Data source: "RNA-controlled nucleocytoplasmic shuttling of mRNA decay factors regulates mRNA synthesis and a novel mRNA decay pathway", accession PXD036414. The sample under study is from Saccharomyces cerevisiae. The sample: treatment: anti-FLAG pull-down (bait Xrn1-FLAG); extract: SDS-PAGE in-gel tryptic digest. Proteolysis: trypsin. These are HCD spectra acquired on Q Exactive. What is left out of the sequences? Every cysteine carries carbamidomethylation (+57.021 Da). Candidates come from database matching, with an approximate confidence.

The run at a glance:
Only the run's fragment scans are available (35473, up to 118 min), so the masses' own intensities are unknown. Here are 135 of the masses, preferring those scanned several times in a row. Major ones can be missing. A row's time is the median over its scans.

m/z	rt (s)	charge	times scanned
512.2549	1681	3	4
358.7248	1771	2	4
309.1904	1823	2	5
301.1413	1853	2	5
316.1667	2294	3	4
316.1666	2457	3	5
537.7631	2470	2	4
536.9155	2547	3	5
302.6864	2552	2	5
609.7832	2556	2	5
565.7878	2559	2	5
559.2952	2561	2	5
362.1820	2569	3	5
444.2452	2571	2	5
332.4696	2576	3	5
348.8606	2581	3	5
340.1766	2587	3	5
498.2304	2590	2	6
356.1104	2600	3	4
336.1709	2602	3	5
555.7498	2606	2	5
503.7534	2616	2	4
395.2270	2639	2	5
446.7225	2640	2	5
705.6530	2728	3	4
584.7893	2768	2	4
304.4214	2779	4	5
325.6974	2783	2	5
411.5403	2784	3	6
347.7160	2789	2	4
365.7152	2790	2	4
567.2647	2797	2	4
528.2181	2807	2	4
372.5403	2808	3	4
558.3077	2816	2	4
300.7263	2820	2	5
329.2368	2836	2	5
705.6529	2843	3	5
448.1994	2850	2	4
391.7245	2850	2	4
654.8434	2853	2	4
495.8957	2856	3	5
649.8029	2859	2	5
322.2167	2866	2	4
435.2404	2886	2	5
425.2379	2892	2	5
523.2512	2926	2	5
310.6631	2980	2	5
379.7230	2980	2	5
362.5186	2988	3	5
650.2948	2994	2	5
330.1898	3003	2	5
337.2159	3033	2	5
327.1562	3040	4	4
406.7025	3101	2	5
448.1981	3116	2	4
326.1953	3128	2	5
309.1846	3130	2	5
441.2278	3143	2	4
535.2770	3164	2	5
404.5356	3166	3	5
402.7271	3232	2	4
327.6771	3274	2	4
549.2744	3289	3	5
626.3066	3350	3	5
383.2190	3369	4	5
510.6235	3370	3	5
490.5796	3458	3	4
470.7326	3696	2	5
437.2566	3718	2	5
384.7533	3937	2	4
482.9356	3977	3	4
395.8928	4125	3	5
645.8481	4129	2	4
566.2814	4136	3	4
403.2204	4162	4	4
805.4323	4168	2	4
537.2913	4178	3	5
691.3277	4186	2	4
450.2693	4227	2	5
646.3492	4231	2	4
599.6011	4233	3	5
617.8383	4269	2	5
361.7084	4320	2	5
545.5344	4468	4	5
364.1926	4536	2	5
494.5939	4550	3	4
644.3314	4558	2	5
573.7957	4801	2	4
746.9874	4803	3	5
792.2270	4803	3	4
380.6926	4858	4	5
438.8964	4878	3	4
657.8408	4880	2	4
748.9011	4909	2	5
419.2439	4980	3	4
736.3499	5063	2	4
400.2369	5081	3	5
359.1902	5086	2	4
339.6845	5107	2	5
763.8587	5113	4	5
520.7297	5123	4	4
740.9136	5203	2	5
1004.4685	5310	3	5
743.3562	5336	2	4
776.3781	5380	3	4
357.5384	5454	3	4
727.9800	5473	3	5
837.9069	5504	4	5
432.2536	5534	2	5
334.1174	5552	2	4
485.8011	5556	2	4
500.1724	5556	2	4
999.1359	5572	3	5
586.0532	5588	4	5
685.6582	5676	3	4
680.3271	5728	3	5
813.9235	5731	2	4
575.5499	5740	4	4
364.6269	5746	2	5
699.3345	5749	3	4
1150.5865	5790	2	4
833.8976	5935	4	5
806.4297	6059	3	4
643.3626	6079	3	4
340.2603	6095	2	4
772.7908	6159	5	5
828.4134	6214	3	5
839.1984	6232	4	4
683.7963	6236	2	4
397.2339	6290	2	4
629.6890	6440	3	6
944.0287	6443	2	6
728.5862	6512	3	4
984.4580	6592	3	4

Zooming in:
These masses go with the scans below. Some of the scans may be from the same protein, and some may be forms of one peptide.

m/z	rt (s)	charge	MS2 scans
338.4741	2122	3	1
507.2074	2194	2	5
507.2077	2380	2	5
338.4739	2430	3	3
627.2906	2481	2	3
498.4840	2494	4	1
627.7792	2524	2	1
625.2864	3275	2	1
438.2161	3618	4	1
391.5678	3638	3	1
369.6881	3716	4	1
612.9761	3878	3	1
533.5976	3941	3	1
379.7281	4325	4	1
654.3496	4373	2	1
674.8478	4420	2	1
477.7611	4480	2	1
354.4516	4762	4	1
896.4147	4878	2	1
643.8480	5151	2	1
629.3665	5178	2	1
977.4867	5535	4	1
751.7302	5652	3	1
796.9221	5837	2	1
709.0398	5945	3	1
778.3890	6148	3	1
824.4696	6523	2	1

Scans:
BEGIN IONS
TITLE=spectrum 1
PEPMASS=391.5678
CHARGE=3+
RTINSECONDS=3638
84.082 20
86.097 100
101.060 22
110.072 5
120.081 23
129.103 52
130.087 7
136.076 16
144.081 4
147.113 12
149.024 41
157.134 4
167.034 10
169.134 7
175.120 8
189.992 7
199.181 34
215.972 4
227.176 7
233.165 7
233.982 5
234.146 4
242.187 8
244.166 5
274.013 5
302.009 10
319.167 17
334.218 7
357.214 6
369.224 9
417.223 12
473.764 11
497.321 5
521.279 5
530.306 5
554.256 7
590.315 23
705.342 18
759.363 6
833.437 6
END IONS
Candidates, best first:
#1 IILKDPSATSK: 99%
Protein: U3 small nucleolar RNA-associated protein MPP10 (MPP10, P47083)
Peak assignments: imm K-NH3 (84.082), imm L/I (86.097), y1-H2O (129.103), y1-NH3 (130.087), y1 (147.113), a2 (199.181), b2 (227.176), y2 (234.146), int LK (242.187), int LKD (357.214), y8²⁺ (417.223), y9²⁺ (473.764), y10²⁺ (530.306), y6 (590.315), y7 (705.342), y8 (833.437)

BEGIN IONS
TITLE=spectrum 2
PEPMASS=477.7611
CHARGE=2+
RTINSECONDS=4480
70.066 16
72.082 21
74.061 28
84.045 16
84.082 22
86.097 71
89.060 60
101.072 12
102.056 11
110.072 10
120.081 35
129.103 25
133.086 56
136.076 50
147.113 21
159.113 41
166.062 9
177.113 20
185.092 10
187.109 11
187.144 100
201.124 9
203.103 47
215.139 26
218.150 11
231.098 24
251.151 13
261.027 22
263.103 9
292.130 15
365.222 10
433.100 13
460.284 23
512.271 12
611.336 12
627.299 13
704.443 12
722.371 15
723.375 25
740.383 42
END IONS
Candidates, best first:
#1 TLLDYTTK: 99%
Protein: Oxysterol-binding protein homolog 3 (OSH3, P38713)
Peak assignments: a1 (74.061), imm K-NH3 (84.082), imm L/I (86.097), y1-H2O (129.103), imm Y (136.076), y1 (147.113), a2 (187.144), b2 (215.139), y4 (512.271), y5 (627.299), y6-H2O (722.371), y6 (740.383)

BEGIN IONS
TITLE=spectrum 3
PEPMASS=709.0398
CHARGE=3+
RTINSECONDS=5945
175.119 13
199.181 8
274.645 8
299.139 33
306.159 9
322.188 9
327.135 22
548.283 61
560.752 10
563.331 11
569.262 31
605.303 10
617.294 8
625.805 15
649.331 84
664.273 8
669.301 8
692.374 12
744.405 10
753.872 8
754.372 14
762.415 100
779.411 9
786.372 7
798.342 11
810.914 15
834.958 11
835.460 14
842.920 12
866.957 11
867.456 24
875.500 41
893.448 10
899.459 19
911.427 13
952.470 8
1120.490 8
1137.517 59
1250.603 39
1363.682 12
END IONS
Candidates, best first:
#1 LAHLQESNEDLLLTPFER: 99%
Protein: Large subunit GTPase 1 (LSG1, P53145)
Peak assignments: y1 (175.119), y4²⁺ (274.645), b3 (322.188), y4 (548.283), b10-NH3²⁺ (560.752), b5 (563.331), b10²⁺ (569.262), b11-NH3²⁺ (617.294), b11²⁺ (625.805), y5 (649.331), b6 (692.374), y6-H2O (744.405), y6 (762.415), b7 (779.411), y7 (875.500), b8 (893.448), b10-NH3 (1120.490), b10 (1137.517), b11 (1250.603), b12 (1363.682)

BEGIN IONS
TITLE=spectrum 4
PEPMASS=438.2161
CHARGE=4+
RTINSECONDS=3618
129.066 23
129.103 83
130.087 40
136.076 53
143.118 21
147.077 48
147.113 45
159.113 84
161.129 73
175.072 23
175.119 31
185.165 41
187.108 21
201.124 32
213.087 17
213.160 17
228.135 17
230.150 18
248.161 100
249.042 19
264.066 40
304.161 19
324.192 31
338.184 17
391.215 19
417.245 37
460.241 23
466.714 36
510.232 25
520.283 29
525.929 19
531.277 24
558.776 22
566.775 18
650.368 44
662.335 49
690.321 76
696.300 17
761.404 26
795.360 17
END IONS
Candidates, best first:
#1 SSVDDHASAVHIAPDTK: 90%
Protein: Oxysterol-binding protein homolog 3 (OSH3, P38713)
Peak assignments: y1-H2O (129.103), y1-NH3 (130.087), a2 (147.077), y1 (147.113), b2 (175.072), y2-H2O (230.150), y2 (248.161), y7²⁺ (391.215), y4 (460.241), y15³⁺ (525.929), y5 (531.277)

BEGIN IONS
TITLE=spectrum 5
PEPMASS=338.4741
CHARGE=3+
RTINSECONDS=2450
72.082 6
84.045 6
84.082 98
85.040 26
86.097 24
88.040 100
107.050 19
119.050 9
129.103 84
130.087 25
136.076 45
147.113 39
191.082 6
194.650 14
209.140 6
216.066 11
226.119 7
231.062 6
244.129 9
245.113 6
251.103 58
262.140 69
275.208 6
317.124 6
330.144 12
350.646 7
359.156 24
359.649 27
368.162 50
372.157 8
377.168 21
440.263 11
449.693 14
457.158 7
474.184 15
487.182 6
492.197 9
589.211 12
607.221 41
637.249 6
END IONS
Candidates, best first:
#1 QEYSEDDK: 90%
Protein: Nucleoporin NUP116/NSP116 (NUP116, Q02630)
Peak assignments: imm E-H2O (84.045), imm K-NH3 (84.082), imm D (88.040), y1-H2O (129.103), y1-NH3 (130.087), imm Y (136.076), y1 (147.113), y2-H2O (244.129), y2-NH3 (245.113), y2 (262.140), y3-H2O (359.156), y3 (377.168), b5 (637.249)

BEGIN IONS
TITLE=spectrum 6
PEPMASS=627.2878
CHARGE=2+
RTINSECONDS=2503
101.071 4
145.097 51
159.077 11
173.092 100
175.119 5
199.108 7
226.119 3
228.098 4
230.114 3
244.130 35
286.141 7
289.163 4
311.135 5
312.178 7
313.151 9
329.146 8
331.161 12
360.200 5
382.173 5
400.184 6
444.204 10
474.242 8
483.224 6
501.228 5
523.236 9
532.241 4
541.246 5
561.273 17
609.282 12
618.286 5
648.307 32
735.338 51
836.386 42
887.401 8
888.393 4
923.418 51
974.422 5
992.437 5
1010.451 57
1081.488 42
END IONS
Candidates, best first:
#1 TAASSTSSSNANR: 99%
Protein: RNA-binding protein SRO9 (SRO9, P25567)
Peak assignments: a2 (145.097), int AS (159.077), b2 (173.092), y1 (175.119), b3-H2O (226.119), int AAS (230.114), b3 (244.130), y2 (289.163), b4-H2O (313.151), b4 (331.161), y3 (360.200), b5-H2O (400.184), y4 (474.242), b6-H2O (501.228), y11-H2O²⁺ (532.241), y11²⁺ (541.246), y5 (561.273), p-H2O²⁺ (618.286), y6 (648.307), y7 (735.338), y8 (836.386), y9 (923.418), y10-H2O (992.437), y10 (1010.451), y11 (1081.488)

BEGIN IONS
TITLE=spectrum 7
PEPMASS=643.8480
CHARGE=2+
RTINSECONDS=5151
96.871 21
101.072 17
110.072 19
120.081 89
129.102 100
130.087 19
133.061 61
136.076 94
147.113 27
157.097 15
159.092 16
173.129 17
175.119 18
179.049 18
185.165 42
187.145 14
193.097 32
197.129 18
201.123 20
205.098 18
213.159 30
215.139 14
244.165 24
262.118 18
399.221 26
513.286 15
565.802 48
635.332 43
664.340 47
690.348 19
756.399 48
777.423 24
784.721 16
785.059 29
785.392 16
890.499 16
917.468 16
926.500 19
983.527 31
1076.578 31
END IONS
Candidates, best first:
#1 GVFGGLGSLTNHK: 90%
Protein: Tricalbin-1 (TCB1, Q12466)
Peak assignments: imm H (110.072), imm F (120.081), a2 (129.102), y1-NH3 (130.087), y1 (147.113), b2 (157.097), int FGG (262.118), b6-H2O (513.286), y11²⁺ (565.802), p-NH3²⁺ (635.332), y7 (756.399), y9 (926.500), y10 (983.527)

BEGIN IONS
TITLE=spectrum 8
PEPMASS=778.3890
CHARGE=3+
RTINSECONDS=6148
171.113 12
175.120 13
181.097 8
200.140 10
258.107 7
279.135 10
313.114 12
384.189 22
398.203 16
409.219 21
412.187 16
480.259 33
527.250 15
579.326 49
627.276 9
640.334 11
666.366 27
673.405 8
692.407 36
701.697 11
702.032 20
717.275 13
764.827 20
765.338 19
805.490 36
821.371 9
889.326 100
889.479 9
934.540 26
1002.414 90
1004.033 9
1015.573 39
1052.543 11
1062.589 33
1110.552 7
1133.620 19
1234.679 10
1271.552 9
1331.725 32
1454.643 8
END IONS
Candidates, best first:
#1 SRDEGGN[+0.9840]GDIPTAQELLVAYAR: 90%
Protein: Large subunit GTPase 1 (LSG1, P53145)
Peak assignments: int VA (171.113), y1 (175.120), int QE (258.107), int PTAQ (398.203), y3 (409.219), y4 (480.259), y5 (579.326), b13-H2O²⁺ (627.276), int PTAQEL (640.334), y12²⁺ (666.366), y6 (692.407), b7 (717.275), b15²⁺ (764.827), y7 (805.490), b16²⁺ (821.371), b9 (889.326), y8 (934.540), b10 (1002.414), y9 (1062.589), y10 (1133.620), y11 (1234.679), b13 (1271.552), y12 (1331.725)

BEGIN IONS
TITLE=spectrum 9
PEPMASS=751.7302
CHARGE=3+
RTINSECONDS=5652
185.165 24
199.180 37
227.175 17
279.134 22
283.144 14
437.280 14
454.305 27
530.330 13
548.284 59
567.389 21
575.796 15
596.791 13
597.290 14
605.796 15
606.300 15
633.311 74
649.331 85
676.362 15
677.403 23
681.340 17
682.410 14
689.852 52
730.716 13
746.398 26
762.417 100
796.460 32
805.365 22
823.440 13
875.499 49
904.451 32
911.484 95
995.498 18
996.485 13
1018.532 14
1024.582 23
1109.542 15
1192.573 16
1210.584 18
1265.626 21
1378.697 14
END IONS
Against scan 3, the neutral mass is about 128.07 Da heavier. The peaks in common include scan 3's y4, y5, y6 and y7. Shifted by that mass, divided by the ion's charge: scan 3's b10²⁺ to 633.311 (b11²⁺ here), b11 to 1378.697 (b12 here), b11²⁺ to 689.852 (b12²⁺ here).
Candidates, best first:
#1 KLAHLQESNEDLLLTPFER: 90%
Protein: Large subunit GTPase 1 (LSG1, P53145)
Peak assignments: int LL-CO (199.180), int LL (227.175), y4 (548.284), b10²⁺ (575.796), b11²⁺ (633.311), y5 (649.331), b12-NH3²⁺ (681.340), b12²⁺ (689.852), b13²⁺ (746.398), y6 (762.417), y7 (875.499), b12 (1378.697)

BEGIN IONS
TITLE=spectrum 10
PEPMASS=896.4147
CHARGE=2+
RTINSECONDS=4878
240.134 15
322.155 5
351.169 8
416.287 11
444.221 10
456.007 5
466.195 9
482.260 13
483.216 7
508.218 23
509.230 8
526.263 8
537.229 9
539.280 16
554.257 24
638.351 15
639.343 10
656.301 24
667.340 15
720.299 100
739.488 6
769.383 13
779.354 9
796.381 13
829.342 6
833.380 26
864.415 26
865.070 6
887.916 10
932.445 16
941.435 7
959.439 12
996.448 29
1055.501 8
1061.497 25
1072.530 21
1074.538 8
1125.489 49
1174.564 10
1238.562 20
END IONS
Candidates, best first:
#1 [-17.0265]-QKENAIEYLPDGEM[+15.9949]R: 99%
Protein: Large subunit GTPase 1 (LSG1, P53145)
Peak assignments: b2 (240.134), y2 (322.155), b3-H2O (351.169), y4-CH4SO (444.221), b4-NH3 (466.195), b4 (483.216), y4 (508.218), a5 (526.263), b5-NH3 (537.229), b5 (554.257), a6 (639.343), y6-CH4SO (656.301), b6 (667.340), y6 (720.299), y7-CH4SO (769.383), b7-NH3 (779.354), b7 (796.381), y7 (833.380), p-CH4SO²⁺ (864.415), y8-CH4SO (932.445), b8-H2O (941.435), b8 (959.439), y8 (996.448), b9-NH3 (1055.501), b9 (1072.530), y9 (1125.489), y10 (1238.562)

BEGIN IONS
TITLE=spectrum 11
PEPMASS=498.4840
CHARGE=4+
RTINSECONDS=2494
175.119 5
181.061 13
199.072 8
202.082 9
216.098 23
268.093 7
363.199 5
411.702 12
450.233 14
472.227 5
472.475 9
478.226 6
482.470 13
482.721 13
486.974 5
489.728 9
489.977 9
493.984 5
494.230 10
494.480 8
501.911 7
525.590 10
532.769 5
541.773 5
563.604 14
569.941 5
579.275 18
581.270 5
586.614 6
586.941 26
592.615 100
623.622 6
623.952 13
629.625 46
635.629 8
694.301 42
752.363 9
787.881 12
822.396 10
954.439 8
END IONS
Candidates, best first:
#1 STLSTSSTGM[+15.9949]LSPTSSSSTR: 80%
Protein: Aspartyl protease (MKC7, A6ZYA4), if the peptide is right
Peak assignments: y1 (175.119), y3 (363.199), y8²⁺ (411.702), y4 (450.233), p-H2O⁴⁺ (493.984), p-NH3⁴⁺ (494.230), p-NH3⁴⁺+i (494.480)

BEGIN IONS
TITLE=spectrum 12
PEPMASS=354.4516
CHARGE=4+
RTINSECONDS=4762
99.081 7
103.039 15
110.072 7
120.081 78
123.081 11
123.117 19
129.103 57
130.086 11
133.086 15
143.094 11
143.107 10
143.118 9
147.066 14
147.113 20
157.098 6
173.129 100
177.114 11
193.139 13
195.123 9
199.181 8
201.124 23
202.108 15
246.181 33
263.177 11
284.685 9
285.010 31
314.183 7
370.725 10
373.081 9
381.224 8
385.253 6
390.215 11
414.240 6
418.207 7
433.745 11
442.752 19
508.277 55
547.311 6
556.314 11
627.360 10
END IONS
Candidates, best first:
#1 GVFGGLGSLTNHKK: 99%
Protein: Tricalbin-1 (TCB1, Q12466)
Peak assignments: imm H (110.072), imm F (120.081), a2 (129.103), y1-NH3 (130.086), y1 (147.113), b2 (157.098), y5²⁺ (314.183), y6²⁺ (370.725), a5 (390.215), y7²⁺ (414.240), b5 (418.207), y8-H2O²⁺ (433.745), y8²⁺ (442.752), y11-H2O²⁺ (547.311), y11²⁺ (556.314), y5 (627.360)

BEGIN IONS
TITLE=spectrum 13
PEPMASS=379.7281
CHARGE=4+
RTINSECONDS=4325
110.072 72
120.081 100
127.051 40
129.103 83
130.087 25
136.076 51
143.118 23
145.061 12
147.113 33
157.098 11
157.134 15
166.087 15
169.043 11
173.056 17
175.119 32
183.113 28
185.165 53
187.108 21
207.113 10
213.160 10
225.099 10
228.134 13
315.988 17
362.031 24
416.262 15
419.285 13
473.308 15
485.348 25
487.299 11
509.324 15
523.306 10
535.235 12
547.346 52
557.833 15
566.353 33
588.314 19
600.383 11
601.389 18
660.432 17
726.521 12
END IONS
Candidates, best first:
#1 GDVINYQIKPLKK: 99%
Protein: Oxysterol-binding protein homolog 3 (OSH3, P38713)
Peak assignments: y1-H2O (129.103), y1-NH3 (130.087), imm Y (136.076), a2 (145.061), y1 (147.113), b2 (173.056), y7-NH3²⁺ (419.285), y4 (485.348), y8²⁺ (509.324), y9-NH3²⁺ (557.833), y9²⁺ (566.353), y6 (726.521)

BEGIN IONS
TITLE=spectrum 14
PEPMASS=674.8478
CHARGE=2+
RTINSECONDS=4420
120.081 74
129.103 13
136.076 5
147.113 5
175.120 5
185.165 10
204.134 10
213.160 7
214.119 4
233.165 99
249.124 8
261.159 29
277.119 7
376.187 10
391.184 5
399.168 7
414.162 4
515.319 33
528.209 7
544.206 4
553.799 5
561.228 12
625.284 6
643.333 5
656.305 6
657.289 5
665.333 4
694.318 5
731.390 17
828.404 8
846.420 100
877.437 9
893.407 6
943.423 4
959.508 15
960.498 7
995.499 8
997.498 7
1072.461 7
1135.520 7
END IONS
Candidates, best first: unknown

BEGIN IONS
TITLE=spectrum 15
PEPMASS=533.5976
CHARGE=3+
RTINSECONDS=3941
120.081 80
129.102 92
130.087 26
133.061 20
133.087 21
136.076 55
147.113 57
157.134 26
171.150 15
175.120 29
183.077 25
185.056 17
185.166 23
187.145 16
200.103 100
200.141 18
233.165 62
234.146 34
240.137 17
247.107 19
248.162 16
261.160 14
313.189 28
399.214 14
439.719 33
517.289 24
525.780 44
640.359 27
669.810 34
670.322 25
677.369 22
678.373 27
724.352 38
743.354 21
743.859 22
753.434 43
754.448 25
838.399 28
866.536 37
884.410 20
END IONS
Candidates, best first:
#1 LFNEEKNPSEYTK: 99%
Protein: Uncharacterized protein YMR196W (YMR196W, Q04336)
Peak assignments: imm F (120.081), y1-H2O (129.102), y1-NH3 (130.087), imm Y (136.076), y1 (147.113), a2 (233.165), y2 (248.162), b2 (261.160), y11²⁺ (669.810), y6 (724.352), y12²⁺ (743.354), y12²⁺+i (743.859), y7 (838.399)

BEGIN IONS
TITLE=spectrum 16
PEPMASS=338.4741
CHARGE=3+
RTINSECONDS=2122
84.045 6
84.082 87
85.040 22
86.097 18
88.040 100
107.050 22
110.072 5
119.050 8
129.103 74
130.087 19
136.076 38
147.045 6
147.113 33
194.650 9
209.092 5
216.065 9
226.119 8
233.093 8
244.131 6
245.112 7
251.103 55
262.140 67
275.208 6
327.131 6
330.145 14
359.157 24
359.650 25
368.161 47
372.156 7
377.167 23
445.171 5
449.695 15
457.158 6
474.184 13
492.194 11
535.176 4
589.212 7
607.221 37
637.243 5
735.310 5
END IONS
The same precursor as scan 5, but 5 min earlier. Recurring here: that scan's b5, y1, y2 and y3.
Candidates, best first:
#1 QEYSEDDK: 90%
Protein: Nucleoporin NUP116/NSP116 (NUP116, Q02630)
Peak assignments: imm E-H2O (84.045), imm K-NH3 (84.082), imm D (88.040), y1-H2O (129.103), y1-NH3 (130.087), imm Y (136.076), y1 (147.113), y2-H2O (244.131), y2-NH3 (245.112), y2 (262.140), y3-H2O (359.157), y3 (377.167), b5 (637.243)

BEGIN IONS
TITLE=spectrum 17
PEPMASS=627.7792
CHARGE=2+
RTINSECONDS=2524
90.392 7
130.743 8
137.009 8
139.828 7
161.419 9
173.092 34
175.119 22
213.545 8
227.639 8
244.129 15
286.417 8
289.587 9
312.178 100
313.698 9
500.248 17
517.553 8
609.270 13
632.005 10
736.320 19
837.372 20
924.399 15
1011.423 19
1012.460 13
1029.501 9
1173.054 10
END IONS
Relative to scan 6, this peptide measures about 0.98 Da heavier. Recurring here: scan 6's b2, b3 and y1. Moved by the same mass: scan 6's y7 to 736.320, y8 to 837.372, y9 to 924.399, y10 to 1011.423.
Candidates, best first:
#1 TAASSTSSSNAN[+0.9840]R: 70%
#2 TAASSTSSSN[+0.9840]ANR: 25%
Same sequence; the site is what is uncertain.
Protein: RNA-binding protein SRO9 (SRO9, P25567)
Peak assignments, taking the likeliest candidate: b2 (173.092), y1 (175.119), b3 (244.129), y7 (736.320), y8 (837.372), y9 (924.399), y10 (1011.423)

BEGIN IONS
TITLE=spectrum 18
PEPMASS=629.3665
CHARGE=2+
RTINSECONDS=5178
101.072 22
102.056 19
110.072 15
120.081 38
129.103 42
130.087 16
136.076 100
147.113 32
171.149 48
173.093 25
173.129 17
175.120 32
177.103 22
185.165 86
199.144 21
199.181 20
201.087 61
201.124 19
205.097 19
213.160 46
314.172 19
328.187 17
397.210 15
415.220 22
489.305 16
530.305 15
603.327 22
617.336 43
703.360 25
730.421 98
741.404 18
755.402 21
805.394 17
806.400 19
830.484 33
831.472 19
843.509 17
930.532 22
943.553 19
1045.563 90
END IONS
Candidates, best first:
#1 IVDSILSQNLR: 90%
Protein: Nucleoporin NUP120 (NUP120, P35729)
Peak assignments: imm Q (101.072), y1 (175.120), a2 (185.165), b2 (213.160), b3 (328.187), b4-H2O (397.210), b4 (415.220), y4 (530.305), y5 (617.336), y6 (730.421), y7 (843.509), y8 (930.532), y9 (1045.563)

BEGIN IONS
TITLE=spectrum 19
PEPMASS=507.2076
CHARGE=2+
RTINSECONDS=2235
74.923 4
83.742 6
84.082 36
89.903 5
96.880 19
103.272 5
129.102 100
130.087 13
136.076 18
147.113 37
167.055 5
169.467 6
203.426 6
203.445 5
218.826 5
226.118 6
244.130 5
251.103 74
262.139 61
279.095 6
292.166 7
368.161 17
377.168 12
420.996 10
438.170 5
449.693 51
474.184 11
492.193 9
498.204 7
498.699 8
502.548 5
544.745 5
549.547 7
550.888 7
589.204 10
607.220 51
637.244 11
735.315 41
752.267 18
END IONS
Same neutral mass as scan 5, in a different charge state, but 4 min earlier. Shared peaks include that scan's b5, y1, y2 and y3.
Candidates, best first:
#1 QEYSEDDK: 90%
Protein: Nucleoporin NUP116/NSP116 (NUP116, Q02630)
Peak assignments: imm K-NH3 (84.082), y1-H2O (129.102), y1-NH3 (130.087), imm Y (136.076), y1 (147.113), y2-H2O (244.130), y2 (262.139), y3 (377.168), p-H2O²⁺ (498.204), p-NH3²⁺ (498.699), b5 (637.244), b6 (752.267)

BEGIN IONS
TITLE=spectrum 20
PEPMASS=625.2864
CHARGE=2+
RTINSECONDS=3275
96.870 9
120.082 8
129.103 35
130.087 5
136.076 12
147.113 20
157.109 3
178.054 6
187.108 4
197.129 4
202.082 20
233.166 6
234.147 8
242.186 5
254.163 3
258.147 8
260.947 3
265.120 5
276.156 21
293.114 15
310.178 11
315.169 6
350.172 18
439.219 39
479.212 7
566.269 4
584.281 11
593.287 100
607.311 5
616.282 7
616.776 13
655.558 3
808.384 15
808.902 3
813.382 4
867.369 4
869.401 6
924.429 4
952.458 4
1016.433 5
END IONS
Candidates, best first:
#1 RPEWNEGM[+15.9949]SK: 99%
Protein: Large subunit GTPase 1 (LSG1, P53145)
Peak assignments: y1-H2O (129.103), y1-NH3 (130.087), y1 (147.113), y2 (234.147), b2 (254.163), p-CH4SO²⁺ (593.287), p-H2O²⁺ (616.282), p-NH3²⁺ (616.776), y7 (867.369), b7 (869.401), b8 (1016.433)

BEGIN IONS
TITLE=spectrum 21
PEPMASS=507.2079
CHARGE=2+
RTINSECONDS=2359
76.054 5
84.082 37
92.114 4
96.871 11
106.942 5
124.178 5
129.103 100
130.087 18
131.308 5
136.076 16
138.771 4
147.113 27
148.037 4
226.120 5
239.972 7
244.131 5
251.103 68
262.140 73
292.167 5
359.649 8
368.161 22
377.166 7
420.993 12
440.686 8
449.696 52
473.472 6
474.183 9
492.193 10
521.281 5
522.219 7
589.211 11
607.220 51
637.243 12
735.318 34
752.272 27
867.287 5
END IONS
The same precursor as scan 19, but 2 min later. The peaks in common include that scan's b5, b6, y1, y2 and y3.
Candidates, best first:
#1 QEYSEDDK: 90%
Protein: Nucleoporin NUP116/NSP116 (NUP116, Q02630)
Peak assignments: imm K-NH3 (84.082), y1-H2O (129.103), y1-NH3 (130.087), imm Y (136.076), y1 (147.113), y2-H2O (244.131), y2 (262.140), y3 (377.166), b5 (637.243), b6 (752.272), b7 (867.287)

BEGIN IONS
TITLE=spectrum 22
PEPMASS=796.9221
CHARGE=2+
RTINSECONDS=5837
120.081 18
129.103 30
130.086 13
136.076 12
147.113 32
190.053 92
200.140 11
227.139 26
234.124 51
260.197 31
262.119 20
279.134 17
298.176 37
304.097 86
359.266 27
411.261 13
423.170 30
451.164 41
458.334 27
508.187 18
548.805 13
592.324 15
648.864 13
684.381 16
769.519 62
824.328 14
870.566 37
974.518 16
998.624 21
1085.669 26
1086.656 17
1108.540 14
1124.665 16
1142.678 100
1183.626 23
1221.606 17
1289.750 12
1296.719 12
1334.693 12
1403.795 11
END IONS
Candidates, best first:
#1 [+42.0106]-M[+15.9949]NFGSQTPTIVVLK: 99%
Protein: T-complex protein 1 subunit eta (CCT7, P42943)
Peak assignments: imm F (120.081), y1-H2O (129.103), y1-NH3 (130.086), y1 (147.113), b1 (190.053), int NF-CO (234.124), y2 (260.197), int NF (262.119), b2 (304.097), y3 (359.266), int PTIV (411.261), a3 (423.170), b3 (451.164), y4 (458.334), b4 (508.187), y7 (769.519), b7 (824.328), y8 (870.566), y9 (998.624), y11-H2O (1124.665), y11 (1142.678), y12 (1289.750), y13 (1403.795)

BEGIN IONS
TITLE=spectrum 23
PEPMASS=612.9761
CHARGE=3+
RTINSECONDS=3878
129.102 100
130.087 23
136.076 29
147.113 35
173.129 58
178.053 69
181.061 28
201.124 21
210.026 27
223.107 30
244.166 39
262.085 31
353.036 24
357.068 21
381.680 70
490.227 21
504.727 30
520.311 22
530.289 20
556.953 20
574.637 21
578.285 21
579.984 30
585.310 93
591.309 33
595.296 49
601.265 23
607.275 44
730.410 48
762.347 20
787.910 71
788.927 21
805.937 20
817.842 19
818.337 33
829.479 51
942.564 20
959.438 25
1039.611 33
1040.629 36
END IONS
Candidates, best first:
#1 NM[+15.9949]SSSHHPLVSLATNPK isolated at M+1: 99%
Protein: General negative regulator of transcription subunit 3 (NOT3, P06102)
Peak assignments: y1-H2O (129.102), y1-NH3 (130.087), y1 (147.113), y2 (244.166), b2 (262.085), y10²⁺ (520.311), y5 (530.289), p-CH4SO³⁺ (591.309), y7 (730.410), y15²⁺ (787.910), y8 (829.479), y9 (942.564), y10 (1039.611)

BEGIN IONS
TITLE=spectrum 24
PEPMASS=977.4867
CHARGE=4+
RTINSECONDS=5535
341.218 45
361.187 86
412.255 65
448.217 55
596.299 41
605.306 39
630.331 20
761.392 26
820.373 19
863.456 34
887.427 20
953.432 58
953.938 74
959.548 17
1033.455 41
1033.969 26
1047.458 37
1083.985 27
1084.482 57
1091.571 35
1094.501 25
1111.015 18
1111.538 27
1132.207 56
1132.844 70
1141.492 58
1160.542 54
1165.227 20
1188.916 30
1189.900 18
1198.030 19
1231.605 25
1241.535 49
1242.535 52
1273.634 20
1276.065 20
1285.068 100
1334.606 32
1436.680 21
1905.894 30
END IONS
Candidates, best first:
#1 VIQAVGGSIQSTTSDIKPEHLGTCALFEEM[+15.9949]QIGSER isolated at M+2: 55%
Protein: T-complex protein 1 subunit eta (CCT7, P42943), if the peptide is right
Peak assignments: b3 (341.218), b4 (412.255), y4 (448.217), y31³⁺ (1132.207), y32³⁺ (1165.227), y33³⁺ (1188.916), y34³⁺ (1231.605), y10 (1241.535), y10+i (1242.535)

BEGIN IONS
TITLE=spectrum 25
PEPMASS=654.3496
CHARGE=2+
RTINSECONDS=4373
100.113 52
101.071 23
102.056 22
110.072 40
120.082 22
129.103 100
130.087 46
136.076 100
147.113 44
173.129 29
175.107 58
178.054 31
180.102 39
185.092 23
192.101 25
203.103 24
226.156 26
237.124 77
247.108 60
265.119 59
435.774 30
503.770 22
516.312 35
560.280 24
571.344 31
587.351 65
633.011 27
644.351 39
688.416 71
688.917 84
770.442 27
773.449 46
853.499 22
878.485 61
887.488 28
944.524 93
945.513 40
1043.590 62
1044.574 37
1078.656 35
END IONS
Candidates, best first:
#1 YTVGNSVAGLQAK: 99%
Protein: Ferric/cupric reductase transmembrane component 7 (FRE7, Q12333)
Peak assignments: imm Q (101.071), y1-H2O (129.103), y1-NH3 (130.087), imm Y (136.076), y1 (147.113), a2 (237.124), b2-H2O (247.108), b2 (265.119), y5 (516.312), y6 (587.351), y8 (773.449), y9 (887.488), y10 (944.524), y11 (1043.590)

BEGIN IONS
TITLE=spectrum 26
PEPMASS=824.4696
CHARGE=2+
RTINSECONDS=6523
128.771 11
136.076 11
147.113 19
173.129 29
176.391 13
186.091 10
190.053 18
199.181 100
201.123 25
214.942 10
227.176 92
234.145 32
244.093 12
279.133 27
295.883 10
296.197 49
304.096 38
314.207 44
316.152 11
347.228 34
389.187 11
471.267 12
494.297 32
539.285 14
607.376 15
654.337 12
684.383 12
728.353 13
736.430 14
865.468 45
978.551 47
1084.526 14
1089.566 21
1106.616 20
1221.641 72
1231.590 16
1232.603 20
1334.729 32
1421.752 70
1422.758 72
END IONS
Candidates, best first:
#1 ILSIDQLEELFLSK: 90%
Protein: Large subunit GTPase 1 (LSG1, P53145)
Peak assignments: y1 (147.113), int LS-CO (173.129), a2 (199.181), int LS (201.123), b2 (227.176), y2 (234.145), int DQ (244.093), b3-H2O (296.197), b3 (314.207), int SID (316.152), y3 (347.228), y4 (494.297), y5 (607.376), y6 (736.430), y7 (865.468), y8 (978.551), y9 (1106.616), y10 (1221.641), y11 (1334.729), y12 (1421.752), y12+i (1422.758)

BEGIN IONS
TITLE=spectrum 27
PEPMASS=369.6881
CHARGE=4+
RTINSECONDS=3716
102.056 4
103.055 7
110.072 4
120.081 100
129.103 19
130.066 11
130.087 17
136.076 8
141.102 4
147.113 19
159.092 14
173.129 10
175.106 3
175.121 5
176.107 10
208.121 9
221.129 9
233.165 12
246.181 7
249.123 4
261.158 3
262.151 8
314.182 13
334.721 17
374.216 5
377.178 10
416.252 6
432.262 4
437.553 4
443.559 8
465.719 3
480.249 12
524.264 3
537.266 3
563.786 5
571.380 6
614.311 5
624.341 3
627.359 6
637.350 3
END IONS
Candidates, best first:
#1 FTTDKHEANWVK: 99%
Protein: Large subunit GTPase 1 (LSG1, P53145)
Peak assignments: imm E (102.056), imm H (110.072), imm F (120.081), y1-H2O (129.103), y1-NH3 (130.087), y1 (147.113), imm W (159.092), y3-NH3²⁺ (208.121), a2 (221.129), y2 (246.181), b2 (249.123), y3 (432.262), y11³⁺ (443.559), b8²⁺ (465.719), y9²⁺ (563.786), y10²⁺ (614.311)

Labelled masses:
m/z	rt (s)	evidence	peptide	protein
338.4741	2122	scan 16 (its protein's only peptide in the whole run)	QEYSEDDK	NUP116 (rests on one peptide)
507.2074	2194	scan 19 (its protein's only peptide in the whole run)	QEYSEDDK	NUP116 (rests on one peptide)
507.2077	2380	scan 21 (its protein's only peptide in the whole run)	QEYSEDDK	NUP116 (rests on one peptide)
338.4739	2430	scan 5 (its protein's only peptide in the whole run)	QEYSEDDK	NUP116 (rests on one peptide)
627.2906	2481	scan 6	TAASSTSSSNANR	SRO9
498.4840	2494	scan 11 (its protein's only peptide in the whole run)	STLSTSSTGM[+15.9949]LSPTSSSSTR (uncertain)	MKC7, if the peptide is right (rests on one peptide)
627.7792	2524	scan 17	TAASSTSSSNAN[+0.9840]R (site uncertain)	SRO9
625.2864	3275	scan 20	RPEWNEGM[+15.9949]SK	LSG1
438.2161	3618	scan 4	SSVDDHASAVHIAPDTK	OSH3
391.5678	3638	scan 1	IILKDPSATSK	MPP10
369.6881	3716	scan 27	FTTDKHEANWVK	LSG1
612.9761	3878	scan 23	NM[+15.9949]SSSHHPLVSLATNPK isolated at M+1	NOT3
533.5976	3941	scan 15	LFNEEKNPSEYTK	YMR196W
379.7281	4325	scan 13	GDVINYQIKPLKK	OSH3
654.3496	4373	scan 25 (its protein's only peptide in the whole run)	YTVGNSVAGLQAK	FRE7 (rests on one peptide)
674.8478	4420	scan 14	unknown	-
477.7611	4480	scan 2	TLLDYTTK	OSH3
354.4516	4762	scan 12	GVFGGLGSLTNHKK	TCB1
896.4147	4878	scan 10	[-17.0265]-QKENAIEYLPDGEM[+15.9949]R	LSG1
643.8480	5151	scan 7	GVFGGLGSLTNHK	TCB1
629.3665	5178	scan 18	IVDSILSQNLR	NUP120
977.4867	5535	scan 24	VIQAVGGSIQSTTSDIKPEHLGTCALFEEM[+15.9949]QIGSER isolated at M+2 (uncertain)	CCT7, if the peptide is right
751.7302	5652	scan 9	KLAHLQESNEDLLLTPFER	LSG1
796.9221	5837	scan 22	[+42.0106]-M[+15.9949]NFGSQTPTIVVLK	CCT7
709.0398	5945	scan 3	LAHLQESNEDLLLTPFER	LSG1
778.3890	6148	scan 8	SRDEGGN[+0.9840]GDIPTAQELLVAYAR	LSG1
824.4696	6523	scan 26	ILSIDQLEELFLSK	LSG1

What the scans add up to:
- Scans 2, 4 and 13: 3 peptides of Oxysterol-binding protein homolog 3 (OSH3, P38713). These scans cover residues 21-33 and 45-69 of its 996 residues.
- Scans 3, 8, 9, 10, 20, 26 and 27: 7 peptides of Large subunit GTPase 1 (LSG1, P53145). These scans cover residues 38-64, 139-148, 165-183, 307-320 and 445-466 of its 640 residues.
- Scans 7 and 12: 2 peptides of Tricalbin-1 (TCB1, Q12466). These scans cover residues 1162-1175 of its 1186 residues.